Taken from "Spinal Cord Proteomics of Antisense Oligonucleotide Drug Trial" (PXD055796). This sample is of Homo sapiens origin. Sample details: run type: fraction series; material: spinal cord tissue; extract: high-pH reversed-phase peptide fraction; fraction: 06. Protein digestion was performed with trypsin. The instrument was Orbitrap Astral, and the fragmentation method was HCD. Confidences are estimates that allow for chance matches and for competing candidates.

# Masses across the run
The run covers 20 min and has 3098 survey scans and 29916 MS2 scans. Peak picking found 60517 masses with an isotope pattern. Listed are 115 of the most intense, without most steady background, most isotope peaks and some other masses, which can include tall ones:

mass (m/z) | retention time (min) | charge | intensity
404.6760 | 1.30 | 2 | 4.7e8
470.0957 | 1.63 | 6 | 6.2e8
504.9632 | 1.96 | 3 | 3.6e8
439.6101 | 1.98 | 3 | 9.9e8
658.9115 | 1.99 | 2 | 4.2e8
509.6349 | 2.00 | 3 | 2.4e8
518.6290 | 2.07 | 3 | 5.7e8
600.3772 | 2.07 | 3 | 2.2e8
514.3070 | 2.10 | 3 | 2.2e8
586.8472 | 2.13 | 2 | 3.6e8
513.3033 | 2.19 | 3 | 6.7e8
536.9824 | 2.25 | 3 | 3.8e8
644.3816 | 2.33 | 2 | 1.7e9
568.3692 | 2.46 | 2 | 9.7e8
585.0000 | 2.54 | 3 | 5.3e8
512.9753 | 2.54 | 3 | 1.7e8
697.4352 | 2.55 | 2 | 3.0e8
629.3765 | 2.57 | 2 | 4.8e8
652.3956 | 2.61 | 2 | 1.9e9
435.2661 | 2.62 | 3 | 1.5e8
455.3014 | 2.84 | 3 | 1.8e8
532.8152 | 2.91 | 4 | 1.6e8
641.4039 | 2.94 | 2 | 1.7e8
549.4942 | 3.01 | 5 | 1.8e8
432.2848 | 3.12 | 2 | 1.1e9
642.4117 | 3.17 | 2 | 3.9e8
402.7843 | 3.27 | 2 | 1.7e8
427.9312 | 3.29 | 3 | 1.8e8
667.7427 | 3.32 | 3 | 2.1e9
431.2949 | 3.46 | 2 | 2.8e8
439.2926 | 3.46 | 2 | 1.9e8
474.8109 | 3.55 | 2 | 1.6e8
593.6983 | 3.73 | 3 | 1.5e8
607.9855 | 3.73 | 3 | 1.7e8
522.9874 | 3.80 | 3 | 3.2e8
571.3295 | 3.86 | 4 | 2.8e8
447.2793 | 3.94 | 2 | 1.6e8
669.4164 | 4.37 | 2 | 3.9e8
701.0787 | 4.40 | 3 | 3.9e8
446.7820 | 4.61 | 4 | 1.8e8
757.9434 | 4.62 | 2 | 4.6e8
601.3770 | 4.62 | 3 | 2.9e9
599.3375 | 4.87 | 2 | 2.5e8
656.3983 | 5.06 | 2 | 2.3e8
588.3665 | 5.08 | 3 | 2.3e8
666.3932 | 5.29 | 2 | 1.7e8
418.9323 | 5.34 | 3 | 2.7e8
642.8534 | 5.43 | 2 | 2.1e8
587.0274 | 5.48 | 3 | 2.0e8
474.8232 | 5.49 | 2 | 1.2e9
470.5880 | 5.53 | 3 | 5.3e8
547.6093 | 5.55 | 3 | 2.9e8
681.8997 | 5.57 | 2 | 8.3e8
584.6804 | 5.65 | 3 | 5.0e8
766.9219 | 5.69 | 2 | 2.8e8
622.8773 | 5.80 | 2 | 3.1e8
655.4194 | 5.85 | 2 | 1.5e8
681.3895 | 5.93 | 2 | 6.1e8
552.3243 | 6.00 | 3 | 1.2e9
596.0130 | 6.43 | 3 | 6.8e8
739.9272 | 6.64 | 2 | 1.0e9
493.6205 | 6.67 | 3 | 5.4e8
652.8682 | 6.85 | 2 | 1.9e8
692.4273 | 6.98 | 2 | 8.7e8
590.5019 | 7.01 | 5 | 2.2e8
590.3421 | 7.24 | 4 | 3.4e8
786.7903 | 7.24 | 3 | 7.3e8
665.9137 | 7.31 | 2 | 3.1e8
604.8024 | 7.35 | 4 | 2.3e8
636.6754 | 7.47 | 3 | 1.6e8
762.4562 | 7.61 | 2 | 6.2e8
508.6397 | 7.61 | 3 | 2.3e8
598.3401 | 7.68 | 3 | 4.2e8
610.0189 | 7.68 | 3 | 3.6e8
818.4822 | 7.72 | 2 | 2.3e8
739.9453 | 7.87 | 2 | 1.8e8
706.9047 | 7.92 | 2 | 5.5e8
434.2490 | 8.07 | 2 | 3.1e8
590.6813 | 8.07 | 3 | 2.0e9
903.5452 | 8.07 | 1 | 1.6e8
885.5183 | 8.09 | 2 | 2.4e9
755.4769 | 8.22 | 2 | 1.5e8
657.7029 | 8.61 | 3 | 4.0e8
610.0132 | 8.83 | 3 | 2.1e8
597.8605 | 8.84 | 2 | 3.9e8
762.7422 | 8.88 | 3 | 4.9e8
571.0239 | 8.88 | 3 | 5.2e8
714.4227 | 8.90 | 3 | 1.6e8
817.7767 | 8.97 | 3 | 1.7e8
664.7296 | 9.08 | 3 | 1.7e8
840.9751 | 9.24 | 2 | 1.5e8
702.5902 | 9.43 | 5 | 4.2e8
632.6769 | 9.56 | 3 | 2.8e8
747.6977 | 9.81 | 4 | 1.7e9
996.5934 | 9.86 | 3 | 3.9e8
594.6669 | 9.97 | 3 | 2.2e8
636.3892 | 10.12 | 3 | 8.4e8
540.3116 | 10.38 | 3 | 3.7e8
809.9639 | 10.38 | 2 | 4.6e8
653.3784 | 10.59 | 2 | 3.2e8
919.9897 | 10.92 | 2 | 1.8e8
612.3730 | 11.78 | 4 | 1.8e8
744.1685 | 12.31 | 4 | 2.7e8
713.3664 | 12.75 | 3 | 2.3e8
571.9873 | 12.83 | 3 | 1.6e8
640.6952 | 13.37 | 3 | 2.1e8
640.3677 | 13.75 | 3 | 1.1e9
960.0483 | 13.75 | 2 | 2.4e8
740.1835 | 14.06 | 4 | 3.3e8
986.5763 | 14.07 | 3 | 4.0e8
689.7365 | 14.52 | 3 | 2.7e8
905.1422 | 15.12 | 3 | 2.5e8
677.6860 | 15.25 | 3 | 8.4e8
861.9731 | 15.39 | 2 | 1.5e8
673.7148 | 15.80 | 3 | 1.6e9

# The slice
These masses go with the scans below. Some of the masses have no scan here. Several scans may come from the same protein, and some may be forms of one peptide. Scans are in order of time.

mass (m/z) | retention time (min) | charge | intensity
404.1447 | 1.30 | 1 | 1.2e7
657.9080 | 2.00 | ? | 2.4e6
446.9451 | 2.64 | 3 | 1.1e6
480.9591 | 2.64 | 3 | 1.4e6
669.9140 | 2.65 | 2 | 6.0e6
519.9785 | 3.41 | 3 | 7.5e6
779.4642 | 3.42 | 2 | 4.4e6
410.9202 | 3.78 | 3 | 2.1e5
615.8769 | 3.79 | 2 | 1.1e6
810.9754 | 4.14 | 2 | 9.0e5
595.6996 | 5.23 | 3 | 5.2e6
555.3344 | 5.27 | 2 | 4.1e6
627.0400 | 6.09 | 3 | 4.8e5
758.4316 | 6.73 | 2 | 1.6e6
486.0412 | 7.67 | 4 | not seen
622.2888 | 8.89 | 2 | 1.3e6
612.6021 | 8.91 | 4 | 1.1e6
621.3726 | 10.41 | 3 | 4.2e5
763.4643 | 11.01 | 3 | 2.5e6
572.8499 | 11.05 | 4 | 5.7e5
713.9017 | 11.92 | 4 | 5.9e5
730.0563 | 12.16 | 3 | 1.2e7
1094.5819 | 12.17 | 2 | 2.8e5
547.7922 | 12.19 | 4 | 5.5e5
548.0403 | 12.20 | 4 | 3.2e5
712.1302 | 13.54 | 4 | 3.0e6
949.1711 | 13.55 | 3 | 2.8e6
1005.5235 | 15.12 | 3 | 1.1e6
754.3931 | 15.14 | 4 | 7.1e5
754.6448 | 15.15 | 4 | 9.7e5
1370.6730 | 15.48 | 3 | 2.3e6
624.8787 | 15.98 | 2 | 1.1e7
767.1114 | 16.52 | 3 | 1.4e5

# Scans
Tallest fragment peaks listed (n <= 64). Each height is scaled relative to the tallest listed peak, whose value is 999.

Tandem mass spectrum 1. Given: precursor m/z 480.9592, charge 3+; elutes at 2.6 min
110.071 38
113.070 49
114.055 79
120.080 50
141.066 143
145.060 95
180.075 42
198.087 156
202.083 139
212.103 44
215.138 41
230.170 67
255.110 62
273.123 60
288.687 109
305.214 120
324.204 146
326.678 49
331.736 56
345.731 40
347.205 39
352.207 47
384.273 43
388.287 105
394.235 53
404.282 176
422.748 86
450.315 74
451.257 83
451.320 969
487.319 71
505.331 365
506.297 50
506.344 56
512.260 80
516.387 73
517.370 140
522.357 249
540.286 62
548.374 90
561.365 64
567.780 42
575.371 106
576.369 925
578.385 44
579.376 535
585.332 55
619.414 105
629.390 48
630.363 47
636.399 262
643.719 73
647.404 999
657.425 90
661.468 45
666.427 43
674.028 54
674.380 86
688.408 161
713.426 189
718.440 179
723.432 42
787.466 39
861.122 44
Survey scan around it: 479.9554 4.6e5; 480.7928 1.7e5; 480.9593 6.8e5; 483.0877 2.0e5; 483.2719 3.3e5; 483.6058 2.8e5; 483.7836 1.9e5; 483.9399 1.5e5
Labelled peaks:
int. SG 145.060
int. SGG 202.083
cleaved tag 305.214
y1 451.320
b2-18 487.319
b2 505.331
y2 522.357
a3 548.374
y3-18 561.365
b3 576.369
y3 579.376
b4-18 629.390
y4 636.399
b4 647.404
b5 718.440
y5 723.432
b6-18 787.466
Call: (+304.21)-SLAAASGGAK(+304.21) - almost certain, 99%
Source protein: Cytoplasmic dynein 1 heavy chain 1 (DYNC1H1, Q14204)

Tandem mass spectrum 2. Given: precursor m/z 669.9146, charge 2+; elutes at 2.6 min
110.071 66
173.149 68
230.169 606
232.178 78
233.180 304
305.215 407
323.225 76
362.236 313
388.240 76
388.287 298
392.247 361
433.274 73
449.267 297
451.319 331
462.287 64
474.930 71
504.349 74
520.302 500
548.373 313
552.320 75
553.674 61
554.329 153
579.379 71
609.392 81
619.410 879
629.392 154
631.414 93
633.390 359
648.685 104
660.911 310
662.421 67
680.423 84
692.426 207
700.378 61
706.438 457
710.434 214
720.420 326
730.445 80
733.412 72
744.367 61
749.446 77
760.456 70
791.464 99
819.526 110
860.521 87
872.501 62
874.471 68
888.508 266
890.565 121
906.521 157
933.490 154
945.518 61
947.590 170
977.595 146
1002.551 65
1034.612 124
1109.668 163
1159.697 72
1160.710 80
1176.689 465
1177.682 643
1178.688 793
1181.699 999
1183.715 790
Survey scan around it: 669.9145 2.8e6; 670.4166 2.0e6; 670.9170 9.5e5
Labelled peaks:
cleaved tag 305.215
b1 392.247
b2 449.267
y1 451.319
y2-18 504.349
b3 520.302
y3 619.410
b4 633.390
p-18^2 660.911
a5 692.426
y4 706.438
b5 720.420
y5 819.526
a7 860.521
b7 888.508
y6 890.565
y7 947.590
Call: (+304.21)-SGALSPAK(+304.21) - almost certain, 99%
Source protein: Gap junction alpha-1 protein (GJA1, P17302)

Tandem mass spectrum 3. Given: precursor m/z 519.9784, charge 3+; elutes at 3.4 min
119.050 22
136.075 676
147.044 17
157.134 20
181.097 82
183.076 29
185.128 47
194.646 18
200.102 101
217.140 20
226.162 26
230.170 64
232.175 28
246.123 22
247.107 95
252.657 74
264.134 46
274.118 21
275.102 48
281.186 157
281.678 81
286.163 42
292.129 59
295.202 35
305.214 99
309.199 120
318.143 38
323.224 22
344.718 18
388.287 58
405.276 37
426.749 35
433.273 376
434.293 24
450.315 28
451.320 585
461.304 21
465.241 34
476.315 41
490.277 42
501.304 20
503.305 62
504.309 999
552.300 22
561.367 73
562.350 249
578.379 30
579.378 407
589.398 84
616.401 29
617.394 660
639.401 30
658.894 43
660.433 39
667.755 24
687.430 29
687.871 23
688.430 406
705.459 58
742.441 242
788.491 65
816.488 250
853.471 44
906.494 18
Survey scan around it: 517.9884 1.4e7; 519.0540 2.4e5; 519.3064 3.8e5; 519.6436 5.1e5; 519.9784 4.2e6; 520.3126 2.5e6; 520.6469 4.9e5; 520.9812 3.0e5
Labelled peaks:
immonium Y 136.075
int. AL-28 157.134
int. AL 185.128
int. AQ 200.102
y1^2 226.162
int. QY-28 264.134
y2-17^2 281.678
int. QY 292.129
cleaved tag 305.214
a1 405.276
b1 433.273
y1-17 434.293
y1 451.320
a2 476.315
b2 504.309
y2-18 561.367
y2-17 562.350
y2 579.378
a3 589.398
b3 617.394
a4 660.433
b4 688.430
y3 742.441
a5 788.491
b5 816.488
y4-17 853.471
Call: (+304.21)-QALAQYQK(+304.21) - almost certain, 99%
Source protein: Complement C3 (C3, P01024)

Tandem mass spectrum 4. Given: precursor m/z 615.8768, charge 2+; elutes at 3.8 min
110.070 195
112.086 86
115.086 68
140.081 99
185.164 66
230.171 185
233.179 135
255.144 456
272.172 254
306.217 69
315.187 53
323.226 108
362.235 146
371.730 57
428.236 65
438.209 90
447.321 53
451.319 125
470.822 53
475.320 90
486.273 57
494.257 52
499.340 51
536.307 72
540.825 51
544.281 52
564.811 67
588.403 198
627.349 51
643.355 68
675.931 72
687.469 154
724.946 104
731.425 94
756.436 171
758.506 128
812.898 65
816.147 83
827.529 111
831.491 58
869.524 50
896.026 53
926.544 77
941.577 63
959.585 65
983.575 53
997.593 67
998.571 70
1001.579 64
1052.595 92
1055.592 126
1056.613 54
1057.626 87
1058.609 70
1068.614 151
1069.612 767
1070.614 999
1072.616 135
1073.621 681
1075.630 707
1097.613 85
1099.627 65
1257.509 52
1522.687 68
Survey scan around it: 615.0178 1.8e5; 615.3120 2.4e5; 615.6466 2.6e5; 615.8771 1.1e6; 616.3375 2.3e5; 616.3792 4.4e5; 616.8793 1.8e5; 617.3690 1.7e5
Labelled peaks:
immonium R-17 112.086
y2-17 255.144
y2 272.172
b1 362.235
a2 447.321
b2 475.320
y5 544.281
b3 588.403
y6 643.355
b4 687.469
y7 756.436
b5 758.506
b6-18 827.529
y8 869.524
b7-18 941.577
b7 959.585
Call: (+304.21)-GILVASNPR - almost certain, 99%
Source protein: Interferon regulatory factor 9 (IRF9, Q00978)

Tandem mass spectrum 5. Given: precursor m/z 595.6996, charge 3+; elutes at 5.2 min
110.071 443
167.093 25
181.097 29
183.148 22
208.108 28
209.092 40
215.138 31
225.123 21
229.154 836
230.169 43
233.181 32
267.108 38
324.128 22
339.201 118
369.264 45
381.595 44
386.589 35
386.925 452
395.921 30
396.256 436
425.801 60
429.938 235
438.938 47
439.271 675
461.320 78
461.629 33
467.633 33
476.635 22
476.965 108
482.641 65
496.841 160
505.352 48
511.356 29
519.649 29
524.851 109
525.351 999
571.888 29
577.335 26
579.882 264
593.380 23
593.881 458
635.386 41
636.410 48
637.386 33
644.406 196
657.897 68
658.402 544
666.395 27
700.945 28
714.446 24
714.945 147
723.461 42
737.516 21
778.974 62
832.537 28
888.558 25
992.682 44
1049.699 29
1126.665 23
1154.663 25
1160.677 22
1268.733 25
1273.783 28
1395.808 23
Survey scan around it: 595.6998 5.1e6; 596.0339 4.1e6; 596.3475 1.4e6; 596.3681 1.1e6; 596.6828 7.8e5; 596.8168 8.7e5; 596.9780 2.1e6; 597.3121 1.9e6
Labelled peaks:
immonium H 110.071
y2 229.154
int. HE 267.108
int. GHE 324.128
y3-18 339.201
b1^2 369.264
b2^2 425.801
b3^2 461.320
b4^2 496.841
b5^2 525.351
b6^2 593.881
b7^2 658.402
b8^2 714.945
b1 737.516
b9^2 778.974
b4 992.682
b5 1049.699
Call: (+304.21)-K(+304.21)LAAGHELQPL - almost certain, 99%
Source protein: Gap junction alpha-1 protein (GJA1, P17302)

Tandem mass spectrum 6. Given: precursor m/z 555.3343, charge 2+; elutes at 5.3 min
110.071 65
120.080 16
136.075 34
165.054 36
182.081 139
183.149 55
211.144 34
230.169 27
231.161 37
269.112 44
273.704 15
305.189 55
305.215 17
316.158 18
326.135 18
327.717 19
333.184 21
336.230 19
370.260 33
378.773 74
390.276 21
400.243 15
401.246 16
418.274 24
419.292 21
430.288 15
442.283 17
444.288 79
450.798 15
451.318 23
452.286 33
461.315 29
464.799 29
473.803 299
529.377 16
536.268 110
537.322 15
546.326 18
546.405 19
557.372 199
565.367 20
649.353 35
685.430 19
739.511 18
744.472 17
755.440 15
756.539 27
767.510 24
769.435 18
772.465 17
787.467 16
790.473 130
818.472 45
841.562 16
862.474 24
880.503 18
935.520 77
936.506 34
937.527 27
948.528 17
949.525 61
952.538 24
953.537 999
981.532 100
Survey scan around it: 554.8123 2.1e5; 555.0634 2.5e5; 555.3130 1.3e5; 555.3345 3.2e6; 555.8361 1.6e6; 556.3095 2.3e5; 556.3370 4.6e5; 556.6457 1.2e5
Labelled peaks:
immonium Y 136.075
y1 182.081
y2 269.112
cleaved tag 305.215
y3 326.135
b1 461.315
b6^2 464.799
y5 536.268
p-18^2 546.326
a2 546.405
b2-17 557.372
y6 649.353
b4-17 767.510
b5 841.562
Call: (+304.21)-RLPIGSY - highly likely, 95%
Source protein: Mimecan (OGN, P20774)

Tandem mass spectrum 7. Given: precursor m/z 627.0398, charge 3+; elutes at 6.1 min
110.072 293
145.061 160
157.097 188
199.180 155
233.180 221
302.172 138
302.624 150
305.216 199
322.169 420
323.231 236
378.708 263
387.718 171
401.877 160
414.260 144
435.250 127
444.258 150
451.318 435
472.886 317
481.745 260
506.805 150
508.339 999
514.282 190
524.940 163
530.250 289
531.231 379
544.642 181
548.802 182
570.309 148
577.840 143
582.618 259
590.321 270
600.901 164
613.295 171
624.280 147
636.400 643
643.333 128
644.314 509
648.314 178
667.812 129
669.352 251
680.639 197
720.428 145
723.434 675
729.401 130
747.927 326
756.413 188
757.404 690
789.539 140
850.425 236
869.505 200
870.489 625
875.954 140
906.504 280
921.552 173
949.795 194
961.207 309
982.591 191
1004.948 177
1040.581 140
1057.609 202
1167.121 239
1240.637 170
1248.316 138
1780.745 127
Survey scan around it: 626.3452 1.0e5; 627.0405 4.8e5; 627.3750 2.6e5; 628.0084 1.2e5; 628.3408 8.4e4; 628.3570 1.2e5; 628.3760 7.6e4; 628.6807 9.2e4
Labelled peaks:
immonium H 110.072
int. SG 145.061
int. GV 157.097
cleaved tag 305.216
b6-18^2 322.169
b7-18^2 378.708
b7^2 387.718
b8-18^2 435.250
b8^2 444.258
y1 451.318
y2 508.339
b5-18 530.250
b5-17 531.231
y4 636.400
b6-18 643.333
b6-17 644.314
y5 723.434
b7-18 756.413
b7-17 757.404
b8-18 869.505
b8-17 870.489
b9-18 982.591
b10-17 1040.581
b10 1057.609
Call: QPQGHLLLIGVSGAGK(+304.21) - highly likely, 90%
Source protein: Cytoplasmic dynein 1 heavy chain 1 (DYNC1H1, Q14204)

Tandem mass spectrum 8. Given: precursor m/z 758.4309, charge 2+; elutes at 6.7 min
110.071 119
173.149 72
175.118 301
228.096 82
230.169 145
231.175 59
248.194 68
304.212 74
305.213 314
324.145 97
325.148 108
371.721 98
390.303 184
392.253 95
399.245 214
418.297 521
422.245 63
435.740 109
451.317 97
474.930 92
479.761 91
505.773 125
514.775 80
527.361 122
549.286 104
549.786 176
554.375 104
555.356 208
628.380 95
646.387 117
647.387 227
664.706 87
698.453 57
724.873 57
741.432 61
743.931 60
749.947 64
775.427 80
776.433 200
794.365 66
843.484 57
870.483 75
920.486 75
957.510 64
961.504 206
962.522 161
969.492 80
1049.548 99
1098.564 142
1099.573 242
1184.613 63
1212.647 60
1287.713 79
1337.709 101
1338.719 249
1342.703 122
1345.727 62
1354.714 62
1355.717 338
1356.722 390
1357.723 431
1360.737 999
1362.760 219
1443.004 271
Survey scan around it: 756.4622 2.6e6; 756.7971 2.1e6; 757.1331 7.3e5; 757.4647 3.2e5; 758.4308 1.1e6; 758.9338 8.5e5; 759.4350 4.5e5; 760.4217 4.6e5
Labelled peaks:
immonium H 110.071
y1 175.118
cleaved tag 305.213
a1 390.303
b1 418.297
b6-18^2 505.773
b6^2 514.775
a2 527.361
b7-18^2 549.286
y9^2 549.786
b2 555.356
y6-18 628.380
y6 646.387
b3 741.432
y7 775.427
b4 870.483
b5 957.510
y8 961.504
y9 1098.564
Call: (+304.21)-IHWESASLLR - almost certain, 99%
Source protein: Complement C3 (C3, P01024)

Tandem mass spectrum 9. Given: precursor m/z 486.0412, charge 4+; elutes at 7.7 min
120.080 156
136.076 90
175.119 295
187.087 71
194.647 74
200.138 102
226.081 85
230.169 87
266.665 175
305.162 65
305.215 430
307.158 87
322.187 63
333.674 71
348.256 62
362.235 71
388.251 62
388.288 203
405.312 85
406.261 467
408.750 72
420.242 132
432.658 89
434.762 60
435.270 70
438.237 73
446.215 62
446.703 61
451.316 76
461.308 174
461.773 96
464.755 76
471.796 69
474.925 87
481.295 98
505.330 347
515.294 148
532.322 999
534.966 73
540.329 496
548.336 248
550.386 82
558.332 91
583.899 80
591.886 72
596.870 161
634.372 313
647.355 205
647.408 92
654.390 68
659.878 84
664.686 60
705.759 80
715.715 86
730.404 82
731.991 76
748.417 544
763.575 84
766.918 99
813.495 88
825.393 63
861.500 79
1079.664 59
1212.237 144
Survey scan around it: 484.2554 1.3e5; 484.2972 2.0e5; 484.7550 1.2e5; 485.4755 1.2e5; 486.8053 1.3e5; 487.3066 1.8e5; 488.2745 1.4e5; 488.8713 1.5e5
Labelled peaks:
immonium F 120.080
y1 175.119
y4^2 266.665
y2-17 305.162
cleaved tag 305.215
y2 322.187
b1 406.261
y3 435.270
b2 505.330
y4-17 515.294
y4 532.322
y6^2 540.329
int. K(+304.21)D 548.336
y7^2 596.870
b3 634.372
y5 647.355
b6^2 647.408
b4-18 730.404
b4 748.417
b5 861.500
Call: (+304.21)-TVENIK(+304.21)DPLFR picked at isotope +1 - almost certain, 99%
Source protein: Cytoplasmic dynein 1 heavy chain 1 (DYNC1H1, Q14204)

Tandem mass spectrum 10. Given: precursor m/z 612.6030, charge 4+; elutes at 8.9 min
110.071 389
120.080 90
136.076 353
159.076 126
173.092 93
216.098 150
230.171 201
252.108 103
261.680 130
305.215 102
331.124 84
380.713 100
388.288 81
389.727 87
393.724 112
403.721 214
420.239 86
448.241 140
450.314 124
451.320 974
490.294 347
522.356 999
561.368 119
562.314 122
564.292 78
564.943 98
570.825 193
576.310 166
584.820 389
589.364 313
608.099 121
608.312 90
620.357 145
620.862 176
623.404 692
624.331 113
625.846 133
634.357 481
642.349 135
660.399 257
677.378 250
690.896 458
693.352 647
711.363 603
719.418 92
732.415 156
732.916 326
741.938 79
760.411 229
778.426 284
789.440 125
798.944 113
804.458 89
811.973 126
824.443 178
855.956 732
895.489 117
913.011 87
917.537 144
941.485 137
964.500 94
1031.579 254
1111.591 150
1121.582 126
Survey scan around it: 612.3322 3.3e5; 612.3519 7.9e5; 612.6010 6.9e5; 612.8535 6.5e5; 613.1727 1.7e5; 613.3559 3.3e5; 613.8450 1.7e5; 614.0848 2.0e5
Labelled peaks:
immonium H 110.071
int. AS 159.076
int. TA 173.092
int. TN 216.098
int. NH 252.108
y2^2 261.680
cleaved tag 305.215
int. TND 331.124
y1 451.320
b3 490.294
y2 522.356
a4 561.368
b10-17^2 576.310
b10^2 584.820
b4 589.364
p-17^4 608.099
y3 623.404
b11-17^2 625.846
b11^2 634.357
b5 660.399
b12^2 690.896
b13-18^2 732.415
b13-17^2 732.916
b14-18^2 789.440
b7 804.458
b15^2 855.956
b8 917.537
b9 1031.579
Call: (+304.21)-AGGVASGLNHVLTNDLTAK(+304.21) picked at isotope +1 - almost certain, 99%
Source protein: Scinderin (SCIN, Q9Y6U3)

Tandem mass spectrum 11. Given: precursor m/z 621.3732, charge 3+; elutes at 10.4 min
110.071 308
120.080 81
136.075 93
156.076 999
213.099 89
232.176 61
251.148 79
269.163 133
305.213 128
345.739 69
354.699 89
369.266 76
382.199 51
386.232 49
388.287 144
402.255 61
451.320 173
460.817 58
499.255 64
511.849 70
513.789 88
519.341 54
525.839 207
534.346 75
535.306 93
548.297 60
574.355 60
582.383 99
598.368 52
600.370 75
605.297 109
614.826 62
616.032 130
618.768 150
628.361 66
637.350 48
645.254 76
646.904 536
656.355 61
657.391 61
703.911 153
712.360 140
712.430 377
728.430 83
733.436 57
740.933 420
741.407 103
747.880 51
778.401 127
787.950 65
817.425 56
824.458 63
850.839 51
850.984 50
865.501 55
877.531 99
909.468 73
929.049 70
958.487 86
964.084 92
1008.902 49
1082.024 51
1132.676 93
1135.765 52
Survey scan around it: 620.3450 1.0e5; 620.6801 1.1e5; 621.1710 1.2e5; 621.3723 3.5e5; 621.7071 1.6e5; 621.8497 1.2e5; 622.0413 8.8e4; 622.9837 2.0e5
Labelled peaks:
immonium H 110.071
y1 156.076
y2-18 251.148
y2 269.163
cleaved tag 305.213
b1^2 369.266
b4^2 525.839
b5^2 582.383
b6^2 646.904
b7-17^2 703.911
b7^2 712.430
b8^2 740.933
Call: (+304.21)-K(+304.21)IAELEMGLLH - almost certain, 99%
Source protein: Cytoplasmic dynein 1 heavy chain 1 (DYNC1H1, Q14204)

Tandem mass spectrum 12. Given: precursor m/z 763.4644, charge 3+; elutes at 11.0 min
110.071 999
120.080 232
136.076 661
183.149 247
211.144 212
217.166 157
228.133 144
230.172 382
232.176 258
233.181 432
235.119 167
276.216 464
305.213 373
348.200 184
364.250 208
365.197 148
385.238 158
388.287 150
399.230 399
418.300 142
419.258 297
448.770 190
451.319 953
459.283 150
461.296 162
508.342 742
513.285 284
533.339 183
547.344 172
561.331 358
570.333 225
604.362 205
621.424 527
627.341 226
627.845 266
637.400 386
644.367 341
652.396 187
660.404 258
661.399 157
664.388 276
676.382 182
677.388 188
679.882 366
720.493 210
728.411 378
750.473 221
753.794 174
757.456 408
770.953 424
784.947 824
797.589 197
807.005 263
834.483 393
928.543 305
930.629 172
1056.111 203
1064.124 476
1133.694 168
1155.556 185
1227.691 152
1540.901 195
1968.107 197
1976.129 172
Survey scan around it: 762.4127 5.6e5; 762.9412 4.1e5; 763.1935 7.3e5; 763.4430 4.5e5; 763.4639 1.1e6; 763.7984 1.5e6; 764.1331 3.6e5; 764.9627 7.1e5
Labelled peaks:
cleaved tag 305.213
b1 418.300
y1 451.319
y2 508.342
b2 547.344
y3 621.424
b3 676.382
b9^2 679.882
y4 720.493
b10^2 728.411
p-18^3 757.456
b11^2 784.947
y12^2 807.005
b12^2 834.483
b5-17 928.543
y6 930.629
b8-17 1227.691
Call: (+304.21)-IEEIRLEGNPIVLGK(+304.21) - almost certain, 99%
Source protein: Mimecan (OGN, P20774)

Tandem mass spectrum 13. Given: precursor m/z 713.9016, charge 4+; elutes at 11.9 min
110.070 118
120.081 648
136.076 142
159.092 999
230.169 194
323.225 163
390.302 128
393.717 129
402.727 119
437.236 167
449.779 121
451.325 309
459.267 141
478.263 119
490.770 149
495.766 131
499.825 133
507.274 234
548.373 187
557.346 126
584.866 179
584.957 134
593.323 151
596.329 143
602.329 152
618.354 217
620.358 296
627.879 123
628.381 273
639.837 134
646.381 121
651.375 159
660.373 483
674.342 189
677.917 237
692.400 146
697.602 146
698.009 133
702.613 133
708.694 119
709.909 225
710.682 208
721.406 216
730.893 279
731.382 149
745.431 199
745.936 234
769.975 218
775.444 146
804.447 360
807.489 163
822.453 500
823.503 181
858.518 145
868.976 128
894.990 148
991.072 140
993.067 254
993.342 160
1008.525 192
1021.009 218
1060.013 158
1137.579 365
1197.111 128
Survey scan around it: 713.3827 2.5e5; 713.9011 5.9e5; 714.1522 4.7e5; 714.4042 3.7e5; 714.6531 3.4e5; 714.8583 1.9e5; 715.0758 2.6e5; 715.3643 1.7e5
Labelled peaks:
immonium W 159.092
y1 451.325
y3^2 499.825
b2 507.274
b3 620.358
y6-64^2 628.381
y6-18^2 651.375
y6^2 660.373
y7-64^2 677.917
y7^2 709.909
b4 721.406
y8^2 745.431
y8^2 iso1 745.936
b5-18 804.447
b5 822.453
y10^2 858.518
b6 1008.525
b7 1137.579
Call: (+304.21)-DSITTWEILAVSM(+15.99)SDK(+304.21)K(+304.21) - almost certain, 99%
Source protein: Complement C3 (C3, P01024)

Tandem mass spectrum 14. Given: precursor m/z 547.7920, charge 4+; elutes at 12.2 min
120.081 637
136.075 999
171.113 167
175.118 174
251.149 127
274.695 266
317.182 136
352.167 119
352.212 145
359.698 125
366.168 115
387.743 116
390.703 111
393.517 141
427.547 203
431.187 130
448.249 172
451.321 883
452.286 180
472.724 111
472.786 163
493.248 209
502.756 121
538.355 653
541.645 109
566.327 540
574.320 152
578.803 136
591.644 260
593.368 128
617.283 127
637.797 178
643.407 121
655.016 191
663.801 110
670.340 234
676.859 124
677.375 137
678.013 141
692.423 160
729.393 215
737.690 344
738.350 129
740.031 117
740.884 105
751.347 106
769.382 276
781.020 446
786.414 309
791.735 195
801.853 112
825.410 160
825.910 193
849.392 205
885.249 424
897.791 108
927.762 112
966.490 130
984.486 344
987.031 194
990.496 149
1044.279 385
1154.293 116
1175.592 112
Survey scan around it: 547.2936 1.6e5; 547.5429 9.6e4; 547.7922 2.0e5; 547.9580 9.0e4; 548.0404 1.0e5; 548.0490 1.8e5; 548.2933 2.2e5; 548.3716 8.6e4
Labelled peaks:
immonium F 120.081
immonium Y 136.075
y1 451.321
b1 452.286
b2 566.327
y3-17 677.375
b3 729.393
b4-17 769.382
b4 786.414
Call: (+304.21)-FNYGFEYLGVQDK(+304.21) - highly likely, 90%
Source protein: Cytoplasmic dynein 1 heavy chain 1 (DYNC1H1, Q14204)

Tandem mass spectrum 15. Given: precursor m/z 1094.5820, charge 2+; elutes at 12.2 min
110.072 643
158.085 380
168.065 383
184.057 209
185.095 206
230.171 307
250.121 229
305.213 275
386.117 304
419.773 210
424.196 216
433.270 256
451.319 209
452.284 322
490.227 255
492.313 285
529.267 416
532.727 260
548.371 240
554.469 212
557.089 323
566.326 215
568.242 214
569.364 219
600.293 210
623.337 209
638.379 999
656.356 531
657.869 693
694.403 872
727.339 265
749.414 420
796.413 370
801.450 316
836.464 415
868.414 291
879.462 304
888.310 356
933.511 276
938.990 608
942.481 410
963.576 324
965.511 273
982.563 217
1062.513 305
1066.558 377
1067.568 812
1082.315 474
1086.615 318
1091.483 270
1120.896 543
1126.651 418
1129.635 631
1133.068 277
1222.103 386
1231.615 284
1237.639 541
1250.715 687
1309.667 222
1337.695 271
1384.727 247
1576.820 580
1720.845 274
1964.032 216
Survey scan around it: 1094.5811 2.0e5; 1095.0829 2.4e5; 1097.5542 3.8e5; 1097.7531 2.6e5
Same neutral mass as scan 14, at another charge and at about the same time. Recurring here: scan 14's b1, b2 and y1.
Labelled peaks:
cleaved tag 305.213
y1 451.319
b1 452.284
b2 566.326
y3 694.403
y6 963.576
b6 1062.513
y7 1126.651
y9-18 1384.727
Call: (+304.21)-FNYGFEYLGVQDK(+304.21) - highly likely, 90%
Source protein: Cytoplasmic dynein 1 heavy chain 1 (DYNC1H1, Q14204)

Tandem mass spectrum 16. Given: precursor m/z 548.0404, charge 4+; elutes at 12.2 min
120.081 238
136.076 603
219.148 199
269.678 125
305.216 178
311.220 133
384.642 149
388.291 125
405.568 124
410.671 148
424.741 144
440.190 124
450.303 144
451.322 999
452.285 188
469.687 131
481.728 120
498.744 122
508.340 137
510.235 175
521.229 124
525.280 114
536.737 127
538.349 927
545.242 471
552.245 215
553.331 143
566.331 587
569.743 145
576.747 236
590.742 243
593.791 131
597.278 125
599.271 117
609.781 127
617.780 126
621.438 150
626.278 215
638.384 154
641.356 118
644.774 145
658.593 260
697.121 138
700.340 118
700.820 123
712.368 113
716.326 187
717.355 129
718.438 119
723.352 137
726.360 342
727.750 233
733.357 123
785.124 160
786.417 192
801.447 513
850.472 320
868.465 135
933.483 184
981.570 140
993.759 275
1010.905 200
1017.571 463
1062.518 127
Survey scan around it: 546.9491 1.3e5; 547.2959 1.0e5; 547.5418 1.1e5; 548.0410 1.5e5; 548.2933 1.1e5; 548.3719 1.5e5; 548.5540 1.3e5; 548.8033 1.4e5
Compared with scan 15, the neutral mass is about 0.98 Da heavier. Recurring here: scan 15's b1, b2, b6 and y1.
Labelled peaks:
immonium F 120.081
immonium Y 136.076
cleaved tag 305.216
y1 451.322
b1 452.285
b2 566.331
b3-17 712.368
b4 786.417
b5 933.483
b6 1062.518
Call: (+304.21)-FNYGFEYLGVQ(+0.98)DK(+304.21) - highly likely, 85%; (+304.21)-FNYGFEYLGVQDK(+304.21) picked at isotope +1 - less likely, 5%
Source protein: Cytoplasmic dynein 1 heavy chain 1 (DYNC1H1, Q14204)

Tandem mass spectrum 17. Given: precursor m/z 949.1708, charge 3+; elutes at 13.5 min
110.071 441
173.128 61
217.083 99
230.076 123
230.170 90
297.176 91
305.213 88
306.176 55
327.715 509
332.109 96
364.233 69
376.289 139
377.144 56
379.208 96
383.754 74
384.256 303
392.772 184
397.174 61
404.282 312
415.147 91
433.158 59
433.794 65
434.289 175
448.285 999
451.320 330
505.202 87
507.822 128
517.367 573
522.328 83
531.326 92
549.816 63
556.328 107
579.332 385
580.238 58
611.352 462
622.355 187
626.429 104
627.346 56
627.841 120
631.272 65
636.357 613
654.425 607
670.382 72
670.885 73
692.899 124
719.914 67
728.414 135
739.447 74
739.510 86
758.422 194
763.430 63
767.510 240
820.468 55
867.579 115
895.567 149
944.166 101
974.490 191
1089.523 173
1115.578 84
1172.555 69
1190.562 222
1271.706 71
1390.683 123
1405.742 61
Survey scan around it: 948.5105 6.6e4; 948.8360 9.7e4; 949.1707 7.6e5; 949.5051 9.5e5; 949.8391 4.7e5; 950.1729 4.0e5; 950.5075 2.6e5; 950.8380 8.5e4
Labelled peaks:
immonium H 110.071
int. TD 217.083
int. N(+0.98)N 230.076
cleaved tag 305.213
y2^2 306.176
b3^2 327.715
int. TDD 332.109
int. IHL 364.233
a1 376.289
int. FN(+0.98)N 377.144
int. HLQ 379.208
b4^2 384.256
b1 404.282
int. TDDT 433.158
y1-17 434.289
b5^2 448.285
y1 451.320
int. QFN(+0.98)N 505.202
b2 517.367
b7^2 579.332
y2 611.352
a3 626.429
b8-18^2 627.346
b8-17^2 627.841
b8^2 636.357
b3 654.425
b9^2 692.899
b10-17^2 719.914
b10^2 728.414
a4 739.510
y3 758.422
b11-17^2 763.430
b4 767.510
b5 895.567
y5 974.490
y6 1089.523
y7-18 1172.555
y7 1190.562
b8 1271.706
y9 1390.683
Call: (+304.21)-VIHLQFN(+0.98)NIASITDDTFC(+57.02)K(+304.21) - highly likely, 85%; (+304.21)-VIHLQFNN(+0.98)IASITDDTFC(+57.02)K(+304.21) - less likely, 10%
Source protein: Mimecan (OGN, P20774)

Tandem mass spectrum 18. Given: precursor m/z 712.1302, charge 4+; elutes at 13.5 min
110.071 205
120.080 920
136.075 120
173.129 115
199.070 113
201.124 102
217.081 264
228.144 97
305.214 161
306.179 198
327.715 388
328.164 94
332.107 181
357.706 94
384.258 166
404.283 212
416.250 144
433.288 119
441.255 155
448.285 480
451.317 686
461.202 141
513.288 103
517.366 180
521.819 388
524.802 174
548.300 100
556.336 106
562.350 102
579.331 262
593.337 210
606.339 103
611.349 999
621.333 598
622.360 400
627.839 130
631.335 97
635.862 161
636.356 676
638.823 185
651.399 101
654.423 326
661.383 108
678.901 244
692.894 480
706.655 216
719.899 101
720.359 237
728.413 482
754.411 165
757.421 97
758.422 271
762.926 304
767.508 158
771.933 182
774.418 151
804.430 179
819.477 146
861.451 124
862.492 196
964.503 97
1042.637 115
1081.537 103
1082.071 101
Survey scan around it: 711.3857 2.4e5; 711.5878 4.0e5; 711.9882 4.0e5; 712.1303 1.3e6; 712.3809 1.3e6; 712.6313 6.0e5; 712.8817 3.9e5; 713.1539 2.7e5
Same neutral mass as scan 17, in a different charge state and at about the same time. Shared peaks include that scan's b7^2, b8^2, b9^2, b10^2, y1, y2, y2^2 and y3.
Labelled peaks:
immonium H 110.071
immonium F 120.080
int. SI-28 173.129
int. TD-18 199.070
int. SI 201.124
int. TD 217.081
cleaved tag 305.214
y2^2 306.179
b3^2 327.715
int. TDD 332.107
b4^2 384.258
b1 404.283
b5^2 448.285
y1 451.317
b2 517.366
b6^2 521.819
b7^2 579.331
y2-18 593.337
y2 611.349
b8-17^2 627.839
b8^2 636.356
b3 654.423
b9^2 692.894
b10-17^2 719.899
b10^2 728.413
y3 758.422
b11-18^2 762.926
b4 767.508
b11^2 771.933
b12-18^2 819.477
b6 1042.637
Call: (+304.21)-VIHLQFN(+0.98)NIASITDDTFC(+57.02)K(+304.21) - highly likely, 85%; (+304.21)-VIHLQFNN(+0.98)IASITDDTFC(+57.02)K(+304.21) - less likely, 15%
Source protein: Mimecan (OGN, P20774)

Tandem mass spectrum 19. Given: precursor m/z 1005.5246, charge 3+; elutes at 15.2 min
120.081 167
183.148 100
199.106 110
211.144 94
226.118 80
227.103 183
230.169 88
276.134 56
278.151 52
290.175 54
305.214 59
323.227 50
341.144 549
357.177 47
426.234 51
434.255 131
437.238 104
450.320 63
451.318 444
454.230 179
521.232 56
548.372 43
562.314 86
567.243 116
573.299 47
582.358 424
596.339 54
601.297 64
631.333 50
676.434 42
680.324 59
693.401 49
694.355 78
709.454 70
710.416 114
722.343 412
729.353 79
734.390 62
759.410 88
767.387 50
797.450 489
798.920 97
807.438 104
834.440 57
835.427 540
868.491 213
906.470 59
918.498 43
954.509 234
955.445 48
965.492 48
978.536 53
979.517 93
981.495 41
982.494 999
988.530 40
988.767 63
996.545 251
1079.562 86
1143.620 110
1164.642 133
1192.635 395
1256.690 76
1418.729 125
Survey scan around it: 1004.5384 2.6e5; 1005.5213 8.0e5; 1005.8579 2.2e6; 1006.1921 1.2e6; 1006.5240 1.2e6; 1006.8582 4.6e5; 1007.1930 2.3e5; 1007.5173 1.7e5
Labelled peaks:
immonium F 120.081
int. PL-28 183.148
int. PE-28 199.106
int. PL 211.144
int. PQ 226.118
int. PE 227.103
int. FQ 276.134
cleaved tag 305.214
int. PQD 341.144
int. QDL 357.177
y5-17^2 426.234
b1 434.255
int. PLPE 437.238
y1 451.318
int. PQDL 454.230
b2 562.314
int. PEPQD 567.243
y2 582.358
int. PQDLF 601.297
int. PEPQDL 680.324
a3 694.355
y3 710.416
b3 722.343
int. PQDLFQ 729.353
y4 797.450
y11^2 798.920
a4 807.438
b4 835.427
y5 868.491
y6-18 978.536
y6-17 979.517
b5 982.494
y6 996.545
y7 1143.620
a7 1164.642
b7 1192.635
y8 1256.690
b9 1418.729
Call: (+304.21)-EQC(+57.02)LFPLPEPQDLFQASQMK(+304.21) - almost certain, 99%
Source protein: Formin-2 (FMN2, Q9NZ56)

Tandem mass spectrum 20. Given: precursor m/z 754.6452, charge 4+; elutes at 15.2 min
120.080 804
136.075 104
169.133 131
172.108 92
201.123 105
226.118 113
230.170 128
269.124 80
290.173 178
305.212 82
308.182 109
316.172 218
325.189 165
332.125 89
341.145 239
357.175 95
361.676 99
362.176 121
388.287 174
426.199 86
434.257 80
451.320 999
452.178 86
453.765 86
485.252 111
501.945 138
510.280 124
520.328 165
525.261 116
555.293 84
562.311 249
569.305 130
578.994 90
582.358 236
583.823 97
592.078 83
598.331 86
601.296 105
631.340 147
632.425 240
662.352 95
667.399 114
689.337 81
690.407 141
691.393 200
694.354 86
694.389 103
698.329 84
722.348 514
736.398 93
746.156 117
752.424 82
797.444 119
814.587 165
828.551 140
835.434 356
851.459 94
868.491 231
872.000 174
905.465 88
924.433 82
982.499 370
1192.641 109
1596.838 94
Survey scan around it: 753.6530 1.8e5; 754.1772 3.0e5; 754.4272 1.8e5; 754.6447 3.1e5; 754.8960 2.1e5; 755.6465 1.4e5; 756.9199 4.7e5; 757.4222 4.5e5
Labelled peaks:
immonium F 120.080
int. PQ 226.118
cleaved tag 305.212
int. PQD 341.145
int. QDL 357.175
b1 434.257
y1 451.320
b2 562.311
y2 582.358
int. PQDLF 601.296
int. PLPEPQ 662.352
a3 694.354
b3 722.348
y4 797.444
b4 835.434
y5-17 851.459
y5 868.491
b5 982.499
b7 1192.641
y11 1596.838
Call: (+304.21)-EQC(+57.02)LFPLPEPQDLFQASQMK(+304.21) picked at isotope +1 - almost certain, 99%
Source protein: Formin-2 (FMN2, Q9NZ56)

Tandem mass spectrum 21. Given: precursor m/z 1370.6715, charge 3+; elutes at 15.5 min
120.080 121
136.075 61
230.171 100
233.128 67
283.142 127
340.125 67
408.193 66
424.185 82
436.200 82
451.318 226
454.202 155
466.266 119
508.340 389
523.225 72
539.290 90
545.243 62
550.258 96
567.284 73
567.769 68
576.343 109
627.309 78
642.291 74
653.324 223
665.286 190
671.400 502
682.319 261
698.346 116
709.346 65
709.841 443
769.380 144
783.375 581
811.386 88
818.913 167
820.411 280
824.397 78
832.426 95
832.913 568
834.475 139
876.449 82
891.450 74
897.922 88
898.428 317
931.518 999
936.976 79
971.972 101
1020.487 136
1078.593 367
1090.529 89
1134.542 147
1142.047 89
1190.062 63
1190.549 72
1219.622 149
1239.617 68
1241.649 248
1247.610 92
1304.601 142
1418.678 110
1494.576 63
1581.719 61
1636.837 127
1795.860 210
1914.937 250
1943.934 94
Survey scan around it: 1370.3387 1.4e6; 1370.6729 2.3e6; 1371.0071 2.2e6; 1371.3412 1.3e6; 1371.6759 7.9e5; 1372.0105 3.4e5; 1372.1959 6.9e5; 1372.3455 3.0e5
Labelled peaks:
immonium F 120.080
immonium Y 136.075
int. PAN 283.142
int. LMY 408.193
int. PYY 424.185
y1 451.318
int. PANGN 454.202
y5^2 466.266
y2 508.340
int. PANGNI 567.284
b7^2 567.769
b2 576.343
y3 671.400
b10^2 709.841
b11^2 783.375
b4 820.411
b12-17^2 824.397
b12^2 832.913
y4 834.475
b5 891.450
b13^2 898.428
y5 931.518
b14^2 971.972
b6 1020.487
y6 1078.593
b7 1134.542
b19-17^2 1190.062
a8 1219.622
y7 1241.649
b8 1247.610
b10 1418.678
b13 1795.860
Call: (+304.21)-RDEDAENLGNFVMFPANGNIDLMYFPYYGK(+304.21) picked at isotope +1 - highly likely, 90%; (+304.21)-RDEDAENLGNFVMFPAN(+0.98)GNIDLMYFPYYGK(+304.21) - less likely, 10%
Source protein: Sodium/potassium-transporting ATPase subunit beta-2 (ATP1B2, P14415)

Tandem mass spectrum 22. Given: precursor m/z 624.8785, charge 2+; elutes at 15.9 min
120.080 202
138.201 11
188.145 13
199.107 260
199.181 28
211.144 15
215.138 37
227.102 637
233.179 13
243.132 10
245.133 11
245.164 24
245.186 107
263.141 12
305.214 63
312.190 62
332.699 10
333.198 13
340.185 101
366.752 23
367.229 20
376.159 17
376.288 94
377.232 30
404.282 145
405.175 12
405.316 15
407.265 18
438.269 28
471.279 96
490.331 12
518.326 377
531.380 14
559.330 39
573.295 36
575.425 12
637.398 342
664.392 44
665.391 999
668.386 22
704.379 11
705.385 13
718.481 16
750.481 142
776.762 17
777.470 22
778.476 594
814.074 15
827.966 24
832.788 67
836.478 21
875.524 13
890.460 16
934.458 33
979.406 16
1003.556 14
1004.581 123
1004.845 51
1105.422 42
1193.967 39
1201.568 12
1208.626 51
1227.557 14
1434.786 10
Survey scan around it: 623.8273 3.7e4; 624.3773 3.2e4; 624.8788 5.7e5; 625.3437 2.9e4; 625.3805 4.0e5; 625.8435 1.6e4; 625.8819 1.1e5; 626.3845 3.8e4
Labelled peaks:
immonium F 120.080
int. PE-28 199.107
int. LP 211.144
int. EI-28 215.138
int. PE 227.102
int. EI 243.132
y2 245.186
cleaved tag 305.214
int. LPE 340.185
a1 376.288
b1 404.282
y4 471.279
a2 490.331
b2 518.326
a3 637.398
b3 665.391
a4 750.481
b4 778.476
b5 875.524
b6 1004.581
Call: (+304.21)-VNFLPEII - almost certain, 98%
Source protein: Cytoplasmic dynein 1 heavy chain 1 (DYNC1H1, Q14204)

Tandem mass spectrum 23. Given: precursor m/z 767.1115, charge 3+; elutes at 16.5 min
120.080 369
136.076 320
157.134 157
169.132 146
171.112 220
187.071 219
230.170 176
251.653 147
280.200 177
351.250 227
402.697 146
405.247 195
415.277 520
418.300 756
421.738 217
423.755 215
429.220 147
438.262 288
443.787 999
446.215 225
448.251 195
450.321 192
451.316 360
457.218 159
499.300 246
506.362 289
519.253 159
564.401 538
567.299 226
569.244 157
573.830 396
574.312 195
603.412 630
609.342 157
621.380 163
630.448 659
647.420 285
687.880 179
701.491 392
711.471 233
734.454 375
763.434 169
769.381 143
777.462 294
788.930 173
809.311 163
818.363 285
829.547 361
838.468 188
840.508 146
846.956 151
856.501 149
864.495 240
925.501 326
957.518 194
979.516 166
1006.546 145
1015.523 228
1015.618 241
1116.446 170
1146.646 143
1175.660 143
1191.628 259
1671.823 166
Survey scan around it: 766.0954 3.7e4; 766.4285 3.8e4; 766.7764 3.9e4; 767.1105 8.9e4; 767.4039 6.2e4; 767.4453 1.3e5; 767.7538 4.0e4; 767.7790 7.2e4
Labelled peaks:
immonium F 120.080
b1 418.300
y1 451.316
y2 564.401
b3 630.448
b4 701.491
y3 711.471
b5 829.547
y4 840.508
b7 1015.618
b8 1146.646
Call: (+304.21)-LLVAQGEMALEEFLK(+304.21) - almost certain, 99%
Source protein: Cytoplasmic dynein 1 heavy chain 1 (DYNC1H1, Q14204)

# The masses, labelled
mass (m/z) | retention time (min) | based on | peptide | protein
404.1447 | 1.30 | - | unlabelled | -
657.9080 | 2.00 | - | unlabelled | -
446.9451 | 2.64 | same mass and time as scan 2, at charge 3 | (+304.21)-SGALSPAK(+304.21) | GJA1
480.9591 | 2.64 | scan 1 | (+304.21)-SLAAASGGAK(+304.21) | DYNC1H1
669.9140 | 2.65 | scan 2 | (+304.21)-SGALSPAK(+304.21) | GJA1
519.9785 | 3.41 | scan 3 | (+304.21)-QALAQYQK(+304.21) | C3
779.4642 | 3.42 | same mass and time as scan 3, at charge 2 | (+304.21)-QALAQYQK(+304.21) | C3
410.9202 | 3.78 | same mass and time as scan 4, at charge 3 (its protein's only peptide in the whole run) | (+304.21)-GILVASNPR | IRF9 (rests on one peptide)
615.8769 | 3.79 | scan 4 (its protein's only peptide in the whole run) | (+304.21)-GILVASNPR | IRF9 (rests on one peptide)
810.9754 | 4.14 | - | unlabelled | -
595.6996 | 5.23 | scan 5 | (+304.21)-K(+304.21)LAAGHELQPL | GJA1
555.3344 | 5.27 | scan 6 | (+304.21)-RLPIGSY | OGN
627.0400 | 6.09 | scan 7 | QPQGHLLLIGVSGAGK(+304.21) | DYNC1H1
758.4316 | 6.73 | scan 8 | (+304.21)-IHWESASLLR | C3
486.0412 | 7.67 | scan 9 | (+304.21)-TVENIK(+304.21)DPLFR picked at isotope +1 | DYNC1H1
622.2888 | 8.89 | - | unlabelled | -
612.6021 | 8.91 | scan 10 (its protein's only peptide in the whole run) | (+304.21)-AGGVASGLNHVLTNDLTAK(+304.21) picked at isotope +1 | SCIN (rests on one peptide)
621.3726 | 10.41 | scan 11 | (+304.21)-K(+304.21)IAELEMGLLH | DYNC1H1
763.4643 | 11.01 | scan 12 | (+304.21)-IEEIRLEGNPIVLGK(+304.21) | OGN
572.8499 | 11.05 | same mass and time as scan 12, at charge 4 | (+304.21)-IEEIRLEGNPIVLGK(+304.21) | OGN
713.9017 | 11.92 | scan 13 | (+304.21)-DSITTWEILAVSM(+15.99)SDK(+304.21)K(+304.21) | C3
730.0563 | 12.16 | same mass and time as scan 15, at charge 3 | (+304.21)-FNYGFEYLGVQDK(+304.21) | DYNC1H1
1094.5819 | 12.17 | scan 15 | (+304.21)-FNYGFEYLGVQDK(+304.21) | DYNC1H1
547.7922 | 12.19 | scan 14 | (+304.21)-FNYGFEYLGVQDK(+304.21) | DYNC1H1
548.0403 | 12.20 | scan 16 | (+304.21)-FNYGFEYLGVQ(+0.98)DK(+304.21) | DYNC1H1
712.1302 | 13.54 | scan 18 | (+304.21)-VIHLQFN(+0.98)NIASITDDTFC(+57.02)K(+304.21) (site uncertain) | OGN
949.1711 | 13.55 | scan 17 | (+304.21)-VIHLQFN(+0.98)NIASITDDTFC(+57.02)K(+304.21) (site uncertain) | OGN
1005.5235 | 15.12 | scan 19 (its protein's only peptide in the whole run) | (+304.21)-EQC(+57.02)LFPLPEPQDLFQASQMK(+304.21) | FMN2 (rests on one peptide)
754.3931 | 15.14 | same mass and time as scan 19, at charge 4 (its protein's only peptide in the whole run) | (+304.21)-EQC(+57.02)LFPLPEPQDLFQASQMK(+304.21) | FMN2 (rests on one peptide)
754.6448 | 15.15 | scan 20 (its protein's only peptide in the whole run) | (+304.21)-EQC(+57.02)LFPLPEPQDLFQASQMK(+304.21) picked at isotope +1 | FMN2 (rests on one peptide)
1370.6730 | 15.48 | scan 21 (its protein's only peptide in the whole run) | (+304.21)-RDEDAENLGNFVMFPANGNIDLMYFPYYGK(+304.21) picked at isotope +1 | ATP1B2 (rests on one peptide)
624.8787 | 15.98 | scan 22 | (+304.21)-VNFLPEII | DYNC1H1
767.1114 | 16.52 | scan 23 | (+304.21)-LLVAQGEMALEEFLK(+304.21) | DYNC1H1

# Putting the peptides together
- Scans 1, 7, 9, 11, 14, 15, 16, 22 and 23: 7 peptides of Cytoplasmic dynein 1 heavy chain 1 (DYNC1H1, Q14204). These scans cover residues 185-195, 737-744, 1450-1464, 1866-1878, 2928-2943, 4401-4411 and 4493-4502 of its 4646 residues.
- Scans 2 and 5: 2 peptides of Gap junction alpha-1 protein (GJA1, P17302). These scans cover residues 251-258 and 346-356 of its 382 residues.
- Scans 3, 8 and 13: 3 peptides of Complement C3 (C3, P01024). These scans cover residues 797-813, 1277-1284 and 1311-1320 of its 1663 residues.
- Scans 6, 12, 17 and 18: 3 peptides of Mimecan (OGN, P20774). These scans cover residues 238-256, 267-281 and 291-297 of its 298 residues.